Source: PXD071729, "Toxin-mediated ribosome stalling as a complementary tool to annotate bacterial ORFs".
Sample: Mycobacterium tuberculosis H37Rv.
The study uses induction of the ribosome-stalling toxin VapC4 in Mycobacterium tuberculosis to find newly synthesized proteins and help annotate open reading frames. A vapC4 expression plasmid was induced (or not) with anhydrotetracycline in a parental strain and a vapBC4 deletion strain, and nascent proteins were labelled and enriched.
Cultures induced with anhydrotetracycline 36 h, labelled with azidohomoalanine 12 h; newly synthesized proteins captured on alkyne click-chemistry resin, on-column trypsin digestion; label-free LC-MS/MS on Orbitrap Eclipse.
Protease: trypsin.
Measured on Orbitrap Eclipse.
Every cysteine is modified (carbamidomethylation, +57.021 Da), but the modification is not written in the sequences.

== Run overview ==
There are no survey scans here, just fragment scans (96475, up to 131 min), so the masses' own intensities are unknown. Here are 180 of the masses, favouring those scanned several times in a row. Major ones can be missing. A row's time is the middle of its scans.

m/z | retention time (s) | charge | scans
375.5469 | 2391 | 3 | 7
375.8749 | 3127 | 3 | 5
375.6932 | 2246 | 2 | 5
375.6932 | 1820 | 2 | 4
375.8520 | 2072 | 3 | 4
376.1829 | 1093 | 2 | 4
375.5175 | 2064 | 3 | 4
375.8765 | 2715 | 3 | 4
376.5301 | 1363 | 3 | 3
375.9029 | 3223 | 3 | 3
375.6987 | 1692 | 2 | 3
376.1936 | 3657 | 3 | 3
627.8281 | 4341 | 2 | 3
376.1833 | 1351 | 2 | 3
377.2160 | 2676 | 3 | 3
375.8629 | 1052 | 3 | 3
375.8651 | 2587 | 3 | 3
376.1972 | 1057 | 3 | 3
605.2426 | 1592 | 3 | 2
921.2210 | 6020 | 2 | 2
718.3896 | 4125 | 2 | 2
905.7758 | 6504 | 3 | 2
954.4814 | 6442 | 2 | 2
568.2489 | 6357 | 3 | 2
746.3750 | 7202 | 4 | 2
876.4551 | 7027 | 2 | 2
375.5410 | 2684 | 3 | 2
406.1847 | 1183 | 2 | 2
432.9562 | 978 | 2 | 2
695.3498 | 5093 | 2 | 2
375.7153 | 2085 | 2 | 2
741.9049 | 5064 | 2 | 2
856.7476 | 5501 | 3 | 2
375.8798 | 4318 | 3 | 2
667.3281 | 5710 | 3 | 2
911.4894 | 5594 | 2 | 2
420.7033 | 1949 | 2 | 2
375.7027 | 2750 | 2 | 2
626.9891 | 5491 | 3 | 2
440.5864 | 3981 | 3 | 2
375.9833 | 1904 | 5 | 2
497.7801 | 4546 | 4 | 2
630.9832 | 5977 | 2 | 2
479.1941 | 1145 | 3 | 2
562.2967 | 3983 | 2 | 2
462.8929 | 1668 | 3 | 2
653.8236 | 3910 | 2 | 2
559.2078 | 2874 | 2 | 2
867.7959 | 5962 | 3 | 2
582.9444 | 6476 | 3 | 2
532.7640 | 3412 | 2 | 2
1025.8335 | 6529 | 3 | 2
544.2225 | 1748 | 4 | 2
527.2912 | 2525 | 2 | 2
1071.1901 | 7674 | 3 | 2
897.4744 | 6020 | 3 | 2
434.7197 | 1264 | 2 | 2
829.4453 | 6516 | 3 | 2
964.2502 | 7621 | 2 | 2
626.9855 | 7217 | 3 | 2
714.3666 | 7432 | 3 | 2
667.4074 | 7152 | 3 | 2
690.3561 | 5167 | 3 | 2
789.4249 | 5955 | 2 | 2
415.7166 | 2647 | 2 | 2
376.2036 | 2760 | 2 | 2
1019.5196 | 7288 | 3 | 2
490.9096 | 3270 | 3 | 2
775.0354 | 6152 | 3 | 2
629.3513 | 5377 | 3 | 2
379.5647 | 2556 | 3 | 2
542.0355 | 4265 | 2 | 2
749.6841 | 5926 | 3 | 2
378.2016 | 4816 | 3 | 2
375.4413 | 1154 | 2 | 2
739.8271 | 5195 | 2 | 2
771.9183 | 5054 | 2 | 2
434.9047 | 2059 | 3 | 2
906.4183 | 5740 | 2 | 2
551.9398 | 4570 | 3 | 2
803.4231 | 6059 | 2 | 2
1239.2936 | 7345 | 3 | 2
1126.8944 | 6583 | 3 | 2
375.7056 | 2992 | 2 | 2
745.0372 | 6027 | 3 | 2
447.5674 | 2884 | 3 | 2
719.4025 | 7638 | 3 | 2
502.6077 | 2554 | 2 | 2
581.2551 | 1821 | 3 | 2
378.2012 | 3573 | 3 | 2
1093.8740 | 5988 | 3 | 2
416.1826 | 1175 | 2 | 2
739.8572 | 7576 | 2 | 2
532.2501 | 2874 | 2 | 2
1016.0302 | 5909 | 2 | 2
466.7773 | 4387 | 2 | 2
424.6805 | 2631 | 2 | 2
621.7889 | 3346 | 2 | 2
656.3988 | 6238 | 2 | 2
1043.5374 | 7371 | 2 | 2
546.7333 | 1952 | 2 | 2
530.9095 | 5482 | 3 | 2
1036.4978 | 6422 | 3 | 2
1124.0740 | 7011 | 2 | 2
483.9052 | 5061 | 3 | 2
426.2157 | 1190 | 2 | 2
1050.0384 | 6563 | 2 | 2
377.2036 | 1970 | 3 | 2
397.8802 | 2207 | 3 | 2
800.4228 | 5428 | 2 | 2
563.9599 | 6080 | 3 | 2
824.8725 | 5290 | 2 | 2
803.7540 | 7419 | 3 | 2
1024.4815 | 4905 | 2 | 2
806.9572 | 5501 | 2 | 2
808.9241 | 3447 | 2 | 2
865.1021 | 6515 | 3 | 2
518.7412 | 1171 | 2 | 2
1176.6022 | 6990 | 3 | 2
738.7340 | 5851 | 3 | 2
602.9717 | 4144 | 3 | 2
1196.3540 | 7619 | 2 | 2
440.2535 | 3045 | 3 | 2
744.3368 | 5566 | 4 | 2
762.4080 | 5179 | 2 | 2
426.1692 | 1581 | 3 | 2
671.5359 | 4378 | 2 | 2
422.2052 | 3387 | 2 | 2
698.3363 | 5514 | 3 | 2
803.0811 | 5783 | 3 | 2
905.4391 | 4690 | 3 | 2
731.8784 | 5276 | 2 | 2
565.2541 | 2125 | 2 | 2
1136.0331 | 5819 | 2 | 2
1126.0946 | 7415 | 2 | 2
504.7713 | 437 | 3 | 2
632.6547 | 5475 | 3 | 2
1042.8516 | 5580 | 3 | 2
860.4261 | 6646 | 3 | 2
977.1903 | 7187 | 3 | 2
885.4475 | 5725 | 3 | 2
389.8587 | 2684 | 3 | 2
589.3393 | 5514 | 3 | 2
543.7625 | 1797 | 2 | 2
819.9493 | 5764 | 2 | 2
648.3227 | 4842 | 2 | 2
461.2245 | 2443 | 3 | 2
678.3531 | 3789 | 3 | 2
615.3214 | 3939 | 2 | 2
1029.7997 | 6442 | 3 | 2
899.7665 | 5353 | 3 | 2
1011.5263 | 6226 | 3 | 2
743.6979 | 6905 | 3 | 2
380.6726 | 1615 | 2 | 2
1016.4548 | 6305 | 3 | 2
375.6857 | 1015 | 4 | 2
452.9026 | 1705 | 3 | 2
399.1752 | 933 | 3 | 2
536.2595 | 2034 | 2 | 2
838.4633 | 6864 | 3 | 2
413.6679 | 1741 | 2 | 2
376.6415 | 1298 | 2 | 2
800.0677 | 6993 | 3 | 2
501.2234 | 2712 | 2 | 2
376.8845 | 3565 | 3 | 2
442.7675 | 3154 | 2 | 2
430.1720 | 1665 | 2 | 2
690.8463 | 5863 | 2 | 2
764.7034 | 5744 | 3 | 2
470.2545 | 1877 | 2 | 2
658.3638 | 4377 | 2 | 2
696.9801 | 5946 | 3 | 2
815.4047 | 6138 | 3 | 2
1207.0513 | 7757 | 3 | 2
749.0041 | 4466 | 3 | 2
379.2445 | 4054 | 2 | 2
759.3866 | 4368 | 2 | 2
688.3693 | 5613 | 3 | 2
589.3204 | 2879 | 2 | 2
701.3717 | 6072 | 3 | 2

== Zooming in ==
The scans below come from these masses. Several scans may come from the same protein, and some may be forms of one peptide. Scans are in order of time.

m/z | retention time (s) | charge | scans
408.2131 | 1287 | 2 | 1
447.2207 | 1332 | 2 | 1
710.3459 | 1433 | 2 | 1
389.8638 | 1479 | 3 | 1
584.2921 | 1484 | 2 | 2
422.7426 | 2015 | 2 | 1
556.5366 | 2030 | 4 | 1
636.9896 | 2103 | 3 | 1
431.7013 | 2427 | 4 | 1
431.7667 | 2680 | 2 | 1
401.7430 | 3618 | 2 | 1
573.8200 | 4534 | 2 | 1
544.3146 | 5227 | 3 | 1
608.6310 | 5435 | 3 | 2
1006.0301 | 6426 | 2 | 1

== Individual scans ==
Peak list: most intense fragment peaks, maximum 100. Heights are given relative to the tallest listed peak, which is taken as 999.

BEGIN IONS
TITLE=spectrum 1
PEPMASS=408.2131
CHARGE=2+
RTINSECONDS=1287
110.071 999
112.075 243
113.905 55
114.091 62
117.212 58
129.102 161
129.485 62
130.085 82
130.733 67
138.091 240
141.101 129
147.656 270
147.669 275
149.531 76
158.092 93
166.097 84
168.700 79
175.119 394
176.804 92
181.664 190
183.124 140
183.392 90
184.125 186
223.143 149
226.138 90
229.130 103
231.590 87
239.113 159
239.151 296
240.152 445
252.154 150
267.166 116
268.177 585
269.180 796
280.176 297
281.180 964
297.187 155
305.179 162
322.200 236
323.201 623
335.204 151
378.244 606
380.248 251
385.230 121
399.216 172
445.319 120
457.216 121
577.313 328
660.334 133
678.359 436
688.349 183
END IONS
Assigned peaks: 110.07 H immonium, 158.09 y(1)-NH3, 175.12 y(1), 229.13 y(2)-NH3, 239.11 b(2), 577.31 y(5), 678.36 y(6)
Peptide candidates:
  HTMTVAR [90%]

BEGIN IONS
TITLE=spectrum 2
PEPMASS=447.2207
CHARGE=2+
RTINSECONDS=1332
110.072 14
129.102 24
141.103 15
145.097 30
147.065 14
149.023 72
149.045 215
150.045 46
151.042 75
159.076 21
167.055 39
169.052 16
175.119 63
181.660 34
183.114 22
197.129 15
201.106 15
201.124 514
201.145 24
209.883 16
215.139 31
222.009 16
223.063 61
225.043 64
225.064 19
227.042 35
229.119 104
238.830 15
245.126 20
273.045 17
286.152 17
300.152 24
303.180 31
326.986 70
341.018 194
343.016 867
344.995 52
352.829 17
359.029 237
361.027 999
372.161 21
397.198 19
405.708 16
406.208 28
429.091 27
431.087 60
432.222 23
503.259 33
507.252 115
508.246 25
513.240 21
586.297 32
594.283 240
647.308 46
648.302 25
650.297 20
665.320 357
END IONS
Assigned peaks: 175.12 y(1), 201.12 a(2), 229.12 b(2), 245.13 y(2)-NH3, 300.15 b(3), 432.22 y(4)-H2O, 507.25 y(5), 594.28 y(6), 647.31 y(7)-H2O, 648.30 y(7)-NH3, 665.32 y(7)
Peptide candidates:
  DLASGTSSR [98%]

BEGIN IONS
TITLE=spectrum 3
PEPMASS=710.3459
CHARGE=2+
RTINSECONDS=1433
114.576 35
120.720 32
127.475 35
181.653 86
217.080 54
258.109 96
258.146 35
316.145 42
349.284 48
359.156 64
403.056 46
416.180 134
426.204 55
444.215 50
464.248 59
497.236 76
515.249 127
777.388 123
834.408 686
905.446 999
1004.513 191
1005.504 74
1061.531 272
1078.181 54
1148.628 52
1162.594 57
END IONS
Assigned peaks: 217.08 int DT, 258.11 b(3), 258.15 int TGV, 359.16 b(4), 416.18 b(5), 464.25 y(4), 497.24 b(6)-H2O, 515.25 b(6), 777.39 y(7), 834.41 y(8), 905.45 y(9), 1004.51 y(10), 1061.53 y(11), 1162.59 y(12)
Peptide candidates:
  AADTGVAGGQQSTTR [99%]

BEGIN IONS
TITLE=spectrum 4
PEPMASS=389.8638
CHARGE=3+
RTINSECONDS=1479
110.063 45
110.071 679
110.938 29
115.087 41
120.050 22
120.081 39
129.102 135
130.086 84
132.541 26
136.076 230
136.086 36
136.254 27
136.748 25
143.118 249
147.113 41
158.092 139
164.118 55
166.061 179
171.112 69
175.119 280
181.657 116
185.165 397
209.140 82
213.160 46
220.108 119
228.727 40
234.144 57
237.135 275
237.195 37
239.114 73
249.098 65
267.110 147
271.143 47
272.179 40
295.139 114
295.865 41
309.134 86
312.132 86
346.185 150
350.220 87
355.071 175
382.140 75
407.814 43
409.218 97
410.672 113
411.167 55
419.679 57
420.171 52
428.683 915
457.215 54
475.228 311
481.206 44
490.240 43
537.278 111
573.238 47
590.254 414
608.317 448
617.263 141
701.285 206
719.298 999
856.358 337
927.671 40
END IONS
Assigned peaks: 110.07 H immonium, 158.09 y(1)-NH3, 175.12 y(1), 185.17 a(2), 209.14 int VH-CO, 213.16 b(2), 237.14 int VH, 239.11 int HE-CO, 249.10 int HE-H2O, 267.11 int HE, 346.19 y(3), 350.22 int IVH, 382.14 int HED, 419.68 y(7)-H2O++, 420.17 y(7)-NH3++, 428.68 y(7)++, 457.22 y(4)-H2O, 475.23 y(4), 481.21 int VHED, 590.25 y(5), 701.29 y(6)-H2O, 719.30 y(6), 856.36 y(7)
Peptide candidates:
  VIVHEDENGR [99%]

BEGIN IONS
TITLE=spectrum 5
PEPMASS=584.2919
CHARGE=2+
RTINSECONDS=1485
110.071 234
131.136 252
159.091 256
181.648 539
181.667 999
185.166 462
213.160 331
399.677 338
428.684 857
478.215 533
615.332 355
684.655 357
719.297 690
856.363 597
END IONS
Same neutral mass as scan 4, at another charge and at about the same time. Shared peaks include that scan's b(2), y(6), y(7) and y(7)++.
Assigned peaks: 110.07 H immonium, 185.17 a(2), 213.16 b(2), 428.68 y(7)++, 478.22 y(8)++, 719.30 y(6), 856.36 y(7)
Peptide candidates:
  VIVHEDENGR [90%]

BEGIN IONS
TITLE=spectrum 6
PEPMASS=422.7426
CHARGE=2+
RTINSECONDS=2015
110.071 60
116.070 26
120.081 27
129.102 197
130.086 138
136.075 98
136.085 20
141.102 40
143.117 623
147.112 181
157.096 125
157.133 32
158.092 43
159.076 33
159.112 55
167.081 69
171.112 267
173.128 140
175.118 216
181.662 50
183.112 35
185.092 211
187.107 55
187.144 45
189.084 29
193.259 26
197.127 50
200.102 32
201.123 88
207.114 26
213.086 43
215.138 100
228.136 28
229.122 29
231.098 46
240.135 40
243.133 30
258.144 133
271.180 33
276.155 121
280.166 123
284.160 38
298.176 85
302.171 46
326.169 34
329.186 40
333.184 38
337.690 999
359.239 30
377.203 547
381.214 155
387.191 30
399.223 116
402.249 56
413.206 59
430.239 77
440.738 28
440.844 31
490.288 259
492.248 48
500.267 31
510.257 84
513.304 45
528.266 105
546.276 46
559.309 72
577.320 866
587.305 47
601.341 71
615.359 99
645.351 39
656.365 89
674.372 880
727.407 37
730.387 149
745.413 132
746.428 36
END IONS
Assigned peaks: 129.10 y(1)-H2O, 130.09 y(1)-NH3, 143.12 a(2), 147.11 y(1), 157.10 int PS-CO, 167.08 int PS-H2O, 171.11 b(2), 173.13 int SI-CO, 183.11 int SI-H2O, 185.09 int PS, 187.14 int IT-CO, 197.13 int IT-H2O, 201.12 int SI, 213.09 int TE-H2O, 215.14 int IT, 231.10 int TE, 258.14 y(2)-H2O, 276.16 y(2), 280.17 int PSI-H2O, 284.16 int SIT-H2O, 298.18 int PSI, 302.17 int SIT, 337.69 y(6)++, 377.20 y(3), 399.22 int PSIT, 490.29 y(4), 528.27 int PSITE, 559.31 y(5)-H2O, 577.32 y(5), 656.37 y(6)-H2O, 674.37 y(6), 745.41 y(7)
Peptide candidates:
  VAPSITEK [99%]

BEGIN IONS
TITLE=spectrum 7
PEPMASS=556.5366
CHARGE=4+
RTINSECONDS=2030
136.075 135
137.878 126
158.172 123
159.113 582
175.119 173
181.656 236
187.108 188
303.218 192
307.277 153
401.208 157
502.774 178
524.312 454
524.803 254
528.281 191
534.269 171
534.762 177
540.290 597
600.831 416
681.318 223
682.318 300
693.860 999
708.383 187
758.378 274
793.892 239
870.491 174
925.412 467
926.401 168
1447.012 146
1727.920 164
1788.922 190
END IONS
Assigned peaks: 175.12 y(1), 540.29 b(6), 600.83 y(12)++, 693.86 y(14)++, 708.38 b(8), 758.38 y(15)++, 793.89 y(16)++, 870.49 y(9)
Peptide candidates:
  ASRPAGPAEGESSRPAQGAATVR [90%]

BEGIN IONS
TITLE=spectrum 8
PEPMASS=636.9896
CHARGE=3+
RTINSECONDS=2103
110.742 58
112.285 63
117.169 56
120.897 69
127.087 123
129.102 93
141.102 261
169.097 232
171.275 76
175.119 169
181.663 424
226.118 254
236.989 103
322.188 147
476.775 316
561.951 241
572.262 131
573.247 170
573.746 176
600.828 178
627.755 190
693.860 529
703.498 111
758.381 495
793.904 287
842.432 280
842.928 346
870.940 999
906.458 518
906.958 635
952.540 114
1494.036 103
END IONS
Relative to scan 7, the neutral mass is about 314.17 Da lighter. Shared peaks include that scan's y(1), y(12)++, y(14)++, y(15)++ and y(16)++. Shifted by that mass: scan 7's b(6) to 226.12 (b(3) here).
Assigned peaks: 141.10 a(2), 169.10 b(2), 175.12 y(1), 226.12 b(3), 561.95 y(17)+++, 600.83 y(12)++, 693.86 y(14)++, 758.38 y(15)++, 793.90 y(16)++, 842.43 y(17)++, 842.93 y(17)++ M+1, 870.94 y(18)++, 906.46 y(19)++, 906.96 y(19)++ M+1
Peptide candidates:
  PAGPAEGESSRPAQGAATVR [90%]

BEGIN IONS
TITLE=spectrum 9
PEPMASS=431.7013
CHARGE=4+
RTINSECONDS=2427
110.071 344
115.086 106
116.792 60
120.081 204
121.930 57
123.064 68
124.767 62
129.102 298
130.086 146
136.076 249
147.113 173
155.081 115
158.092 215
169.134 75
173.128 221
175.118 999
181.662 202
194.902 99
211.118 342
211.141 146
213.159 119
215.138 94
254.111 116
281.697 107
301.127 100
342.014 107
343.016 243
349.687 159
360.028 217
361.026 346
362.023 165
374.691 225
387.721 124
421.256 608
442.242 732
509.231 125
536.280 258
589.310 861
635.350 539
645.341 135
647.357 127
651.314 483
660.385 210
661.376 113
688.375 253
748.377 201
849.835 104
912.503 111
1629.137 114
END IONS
Assigned peaks: -
Peptide candidates: unidentified
Several fragments fit a peptide of similar m/z: ARVDFVR, 2+, precursor 431.75. Ions: 175.12 y(1), 421.26 y(3), 442.24 b(4), 536.28 y(4), 589.31 b(5), 635.35 y(5), 688.38 b(6)

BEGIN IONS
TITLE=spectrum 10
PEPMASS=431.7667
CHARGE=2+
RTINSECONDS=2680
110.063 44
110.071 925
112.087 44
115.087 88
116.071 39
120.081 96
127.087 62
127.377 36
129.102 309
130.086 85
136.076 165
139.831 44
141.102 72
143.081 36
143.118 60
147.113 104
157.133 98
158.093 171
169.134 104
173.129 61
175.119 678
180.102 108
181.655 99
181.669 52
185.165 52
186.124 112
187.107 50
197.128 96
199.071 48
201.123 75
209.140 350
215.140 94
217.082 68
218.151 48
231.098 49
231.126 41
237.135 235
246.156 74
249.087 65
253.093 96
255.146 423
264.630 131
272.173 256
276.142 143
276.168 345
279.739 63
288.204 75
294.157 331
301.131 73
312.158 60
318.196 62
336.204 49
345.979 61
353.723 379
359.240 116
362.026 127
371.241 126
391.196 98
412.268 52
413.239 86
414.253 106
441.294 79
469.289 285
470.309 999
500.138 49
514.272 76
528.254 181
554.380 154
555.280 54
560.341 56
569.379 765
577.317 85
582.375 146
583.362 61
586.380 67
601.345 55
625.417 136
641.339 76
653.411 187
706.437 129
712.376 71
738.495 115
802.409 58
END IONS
Assigned peaks: 110.07 H immonium, 112.09 R-NH3 immonium, 129.10 a(2), 158.09 y(1)-NH3, 169.13 int VP-CO, 175.12 y(1), 197.13 int VP, 209.14 int VH-CO, 237.14 int VH, 255.15 y(2)-NH3, 272.17 y(2), 276.14 b(3)-H2O, 294.16 b(3), 336.20 int VHV, 353.72 y(6)++, 371.24 y(3), 470.31 y(4), 569.38 y(5), 706.44 y(6)
Peptide candidates:
  GVHVVVPR [99%]

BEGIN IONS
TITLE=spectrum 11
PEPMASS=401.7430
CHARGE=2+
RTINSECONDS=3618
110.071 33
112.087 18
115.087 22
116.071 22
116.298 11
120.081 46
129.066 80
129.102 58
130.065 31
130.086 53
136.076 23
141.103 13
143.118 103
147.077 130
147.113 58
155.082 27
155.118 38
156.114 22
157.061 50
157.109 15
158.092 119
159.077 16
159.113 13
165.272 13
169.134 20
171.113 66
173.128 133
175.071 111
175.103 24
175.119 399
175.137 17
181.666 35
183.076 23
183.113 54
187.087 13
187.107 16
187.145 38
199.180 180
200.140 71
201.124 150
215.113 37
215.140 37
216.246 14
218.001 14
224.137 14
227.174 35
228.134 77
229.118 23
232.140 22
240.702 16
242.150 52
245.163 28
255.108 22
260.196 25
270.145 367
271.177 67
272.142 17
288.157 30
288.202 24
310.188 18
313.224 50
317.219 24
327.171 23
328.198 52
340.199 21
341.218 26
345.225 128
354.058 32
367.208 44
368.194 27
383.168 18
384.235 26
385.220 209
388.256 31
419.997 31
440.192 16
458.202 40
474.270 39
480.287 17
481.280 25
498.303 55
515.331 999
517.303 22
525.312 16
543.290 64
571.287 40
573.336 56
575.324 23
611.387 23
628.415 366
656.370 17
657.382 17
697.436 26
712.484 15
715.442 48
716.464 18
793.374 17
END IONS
Assigned peaks: 112.09 R-NH3 immonium, 143.12 int IG-CO, 147.08 a(2), 157.06 b(2)-H2O, 157.11 y(1)-H2O, 158.09 y(1)-NH3, 171.11 int IG, 173.13 int SL-CO, 175.07 b(2), 175.12 y(1), 183.11 int SL-H2O, 199.18 int LI-CO, 201.12 int SL, 227.17 int LI, 228.13 int IGG, 270.15 b(3)-H2O, 271.18 y(2)-NH3, 288.16 b(3), 288.20 y(2), 328.20 y(3)-NH3, 341.22 int LIGG, 345.23 y(3), 384.24 y(4)-H2O, 385.22 y(4)-NH3, 498.30 y(5)-NH3, 515.33 y(5), 611.39 y(6)-NH3, 628.42 y(6), 697.44 y(7)-H2O, 715.44 y(7)
Peptide candidates:
  SSLIGGIR [99%]
Apparently also in the isolation window: ERDGLLEAGLK, 3+, precursor 400.89. Ions: 147.11 y(1), 260.20 y(2), 317.22 y(3), 388.26 y(4), 458.20 b(4), 571.29 b(5)

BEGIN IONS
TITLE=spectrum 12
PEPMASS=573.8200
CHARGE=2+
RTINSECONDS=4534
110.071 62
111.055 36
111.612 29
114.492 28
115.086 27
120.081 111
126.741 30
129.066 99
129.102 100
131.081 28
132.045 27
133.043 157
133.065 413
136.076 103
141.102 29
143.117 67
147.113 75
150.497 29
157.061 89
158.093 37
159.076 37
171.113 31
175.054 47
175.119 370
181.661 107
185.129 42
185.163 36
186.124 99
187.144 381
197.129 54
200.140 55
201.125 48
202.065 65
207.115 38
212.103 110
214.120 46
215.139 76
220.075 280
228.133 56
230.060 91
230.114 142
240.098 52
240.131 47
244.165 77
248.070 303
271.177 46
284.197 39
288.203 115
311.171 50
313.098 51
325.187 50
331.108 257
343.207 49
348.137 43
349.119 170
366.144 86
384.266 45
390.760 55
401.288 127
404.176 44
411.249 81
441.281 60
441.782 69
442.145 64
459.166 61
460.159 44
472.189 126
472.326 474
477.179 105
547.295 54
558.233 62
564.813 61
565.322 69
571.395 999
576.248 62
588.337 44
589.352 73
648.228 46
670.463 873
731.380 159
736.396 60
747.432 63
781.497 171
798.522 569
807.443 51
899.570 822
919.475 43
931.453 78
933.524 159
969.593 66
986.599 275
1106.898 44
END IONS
Assigned peaks: 133.04 a(1), 143.12 int VA-CO, 158.09 y(1)-NH3, 171.11 int VA, 175.12 y(1), 185.13 int AL, 200.14 int QV-CO, 212.10 int TQ-H2O, 220.08 a(2), 228.13 int QV, 230.06 b(2)-H2O, 230.11 int TQ, 248.07 b(2), 271.18 y(2)-NH3, 284.20 int VAL, 288.20 y(2), 331.11 b(3)-H2O, 349.12 b(3), 384.27 y(3)-NH3, 401.29 y(3), 441.28 y(8)-H2O++, 459.17 b(4)-H2O, 472.33 y(4), 477.18 b(4), 558.23 b(5)-H2O, 564.81 precursor-H2O++, 571.40 y(5), 576.25 b(5), 670.46 y(6), 781.50 y(7)-NH3, 798.52 y(7), 899.57 y(8), 986.60 y(9)
Peptide candidates:
  CSTQVVALLR [99%]

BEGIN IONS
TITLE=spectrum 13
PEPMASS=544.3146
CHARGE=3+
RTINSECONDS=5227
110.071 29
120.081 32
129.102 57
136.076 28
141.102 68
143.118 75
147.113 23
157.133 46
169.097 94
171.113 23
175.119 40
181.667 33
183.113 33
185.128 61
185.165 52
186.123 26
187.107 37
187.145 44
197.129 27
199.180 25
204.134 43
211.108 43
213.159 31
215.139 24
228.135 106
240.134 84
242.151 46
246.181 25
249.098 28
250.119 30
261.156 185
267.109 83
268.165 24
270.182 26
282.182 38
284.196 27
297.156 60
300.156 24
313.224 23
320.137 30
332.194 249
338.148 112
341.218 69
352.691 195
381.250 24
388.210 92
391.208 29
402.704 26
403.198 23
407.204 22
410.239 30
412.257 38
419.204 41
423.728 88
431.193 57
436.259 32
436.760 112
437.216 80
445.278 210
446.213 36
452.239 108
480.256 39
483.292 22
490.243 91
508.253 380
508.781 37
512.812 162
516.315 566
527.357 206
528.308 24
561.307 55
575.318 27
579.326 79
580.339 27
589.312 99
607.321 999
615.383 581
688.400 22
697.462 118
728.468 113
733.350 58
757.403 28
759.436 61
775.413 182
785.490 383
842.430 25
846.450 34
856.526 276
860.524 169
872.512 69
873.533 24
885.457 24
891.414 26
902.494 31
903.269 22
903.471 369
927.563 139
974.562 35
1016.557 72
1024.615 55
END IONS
Assigned peaks: 110.07 H immonium, 129.10 y(1)-H2O, 141.10 int PA-CO, 143.12 int AV-CO, 147.11 y(1), 157.13 int AI-CO, 169.10 int PA, 171.11 int AV, 185.13 int AI, 185.17 int LV-CO, 186.12 y(2)-H2O, 187.11 y(2)-NH3, 197.13 int VP, 204.13 y(2), 213.16 int LV, 240.13 int PAA, 242.15 int AVA, 249.10 b(2)-H2O, 261.16 y(3), 267.11 b(2), 268.17 int AVP, 270.18 int VAV, 284.20 int LVA, 297.16 int PAAG, 320.14 b(3)-H2O, 332.19 y(4), 338.15 b(3), 341.22 int AVAV, 352.69 b(7)++, 388.21 b(8)++, 410.24 int PAAGL, 419.20 b(4)-H2O, 423.73 b(9)++, 437.22 b(4), 445.28 y(5), 452.24 b(10)++, 480.26 a(5), 490.24 b(5)-H2O, 508.25 b(5), 508.78 b(11)++, 512.81 y(12)++, 516.32 y(6), 579.33 a(6), 589.31 b(6)-H2O, 607.32 b(6), 615.38 y(7), 728.47 y(8), 757.40 b(8)-H2O, 775.41 b(8), 785.49 y(9), 846.45 b(9), 856.53 y(10), 885.46 b(10)-H2O, 903.47 b(10), 927.56 y(11), 1016.56 b(11), 1024.62 y(12)
Peptide candidates:
  EHAVAVPAAGLVAIAGGK [99%]

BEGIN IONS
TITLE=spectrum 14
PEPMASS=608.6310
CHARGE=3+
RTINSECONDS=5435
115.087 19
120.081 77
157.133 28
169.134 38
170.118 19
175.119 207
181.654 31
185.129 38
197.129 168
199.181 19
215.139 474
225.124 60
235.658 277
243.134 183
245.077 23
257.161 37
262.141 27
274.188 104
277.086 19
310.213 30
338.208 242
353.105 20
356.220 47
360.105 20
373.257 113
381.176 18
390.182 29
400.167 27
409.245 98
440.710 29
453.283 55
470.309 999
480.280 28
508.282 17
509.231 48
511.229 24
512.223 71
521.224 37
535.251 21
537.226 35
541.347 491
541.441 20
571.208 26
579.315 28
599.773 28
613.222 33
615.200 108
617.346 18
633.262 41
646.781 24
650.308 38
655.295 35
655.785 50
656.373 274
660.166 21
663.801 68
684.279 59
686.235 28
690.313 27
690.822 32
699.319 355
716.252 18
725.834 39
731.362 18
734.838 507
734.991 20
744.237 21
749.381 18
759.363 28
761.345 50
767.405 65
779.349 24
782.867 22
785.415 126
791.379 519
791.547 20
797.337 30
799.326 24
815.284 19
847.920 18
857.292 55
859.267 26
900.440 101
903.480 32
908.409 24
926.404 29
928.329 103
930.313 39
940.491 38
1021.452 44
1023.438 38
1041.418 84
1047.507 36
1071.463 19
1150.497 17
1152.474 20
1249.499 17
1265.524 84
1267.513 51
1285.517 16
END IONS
Assigned peaks: -
Peptide candidates: unidentified

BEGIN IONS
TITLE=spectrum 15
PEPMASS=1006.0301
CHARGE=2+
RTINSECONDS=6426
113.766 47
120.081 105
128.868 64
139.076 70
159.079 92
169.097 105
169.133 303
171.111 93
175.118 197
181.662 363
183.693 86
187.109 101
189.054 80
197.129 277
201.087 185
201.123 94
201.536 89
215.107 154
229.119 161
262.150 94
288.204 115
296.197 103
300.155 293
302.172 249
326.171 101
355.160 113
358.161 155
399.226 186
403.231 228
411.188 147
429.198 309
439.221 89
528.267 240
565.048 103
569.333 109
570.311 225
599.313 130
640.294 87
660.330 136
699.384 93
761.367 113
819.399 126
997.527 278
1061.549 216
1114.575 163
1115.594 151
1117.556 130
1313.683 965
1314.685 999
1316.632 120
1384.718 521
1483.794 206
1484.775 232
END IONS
Assigned peaks: 175.12 y(1), 201.12 a(2), 229.12 b(2), 300.16 b(3), 399.23 int VAEV, 403.23 y(3), 411.19 b(4)-H2O, 429.20 b(4), 528.27 b(5), 660.33 y(6), 1117.56 y(10), 1313.68 y(12), 1314.69 y(12) M+1, 1384.72 y(13), 1483.79 y(14)
Peptide candidates:
  EVAEVVAPVLGWTAADIDR [99%]

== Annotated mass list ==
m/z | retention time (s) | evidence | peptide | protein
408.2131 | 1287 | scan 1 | HTMTVAR | glpD2
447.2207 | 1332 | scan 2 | DLASGTSSR | glpD2
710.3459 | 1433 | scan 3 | AADTGVAGGQQSTTR | Conserved hypothetical Mce associated alanine and valine rich protein (I6X7G4)
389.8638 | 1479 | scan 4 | VIVHEDENGR | Conserved hypothetical Mce associated alanine and valine rich protein (I6X7G4)
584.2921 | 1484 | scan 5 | VIVHEDENGR | Conserved hypothetical Mce associated alanine and valine rich protein (I6X7G4)
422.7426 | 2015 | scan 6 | VAPSITEK | glpD2
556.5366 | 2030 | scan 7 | ASRPAGPAEGESSRPAQGAATVR | Conserved hypothetical Mce associated alanine and valine rich protein (I6X7G4)
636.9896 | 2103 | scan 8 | PAGPAEGESSRPAQGAATVR | Conserved hypothetical Mce associated alanine and valine rich protein (I6X7G4)
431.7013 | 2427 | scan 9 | unknown | -
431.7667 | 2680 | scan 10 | GVHVVVPR | glpD2
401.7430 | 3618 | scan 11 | SSLIGGIR | glpD2
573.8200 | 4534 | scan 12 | CSTQVVALLR | glpD2
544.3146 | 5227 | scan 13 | EHAVAVPAAGLVAIAGGK | glpD2
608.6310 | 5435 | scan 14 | unknown | -
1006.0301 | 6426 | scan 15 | EVAEVVAPVLGWTAADIDR | glpD2

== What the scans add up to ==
- Scans 1, 2, 6, 10, 11, 12, 13 and 15: 8 peptides of Glycerol-3-phosphate dehydrogenase 2 (glpD2, P9WN79). These scans cover residues 68-76, 171-178, 189-195, 206-215, 269-276, 370-387, 410-417 and 522-540 of its 585 residues.
- Scans 3, 4, 5, 7 and 8: 4 peptides of Conserved hypothetical Mce associated alanine and valine rich protein (Rv3493c, I6X7G4). These scans cover residues 2-16, 22-44 and 220-229 of its 242 residues.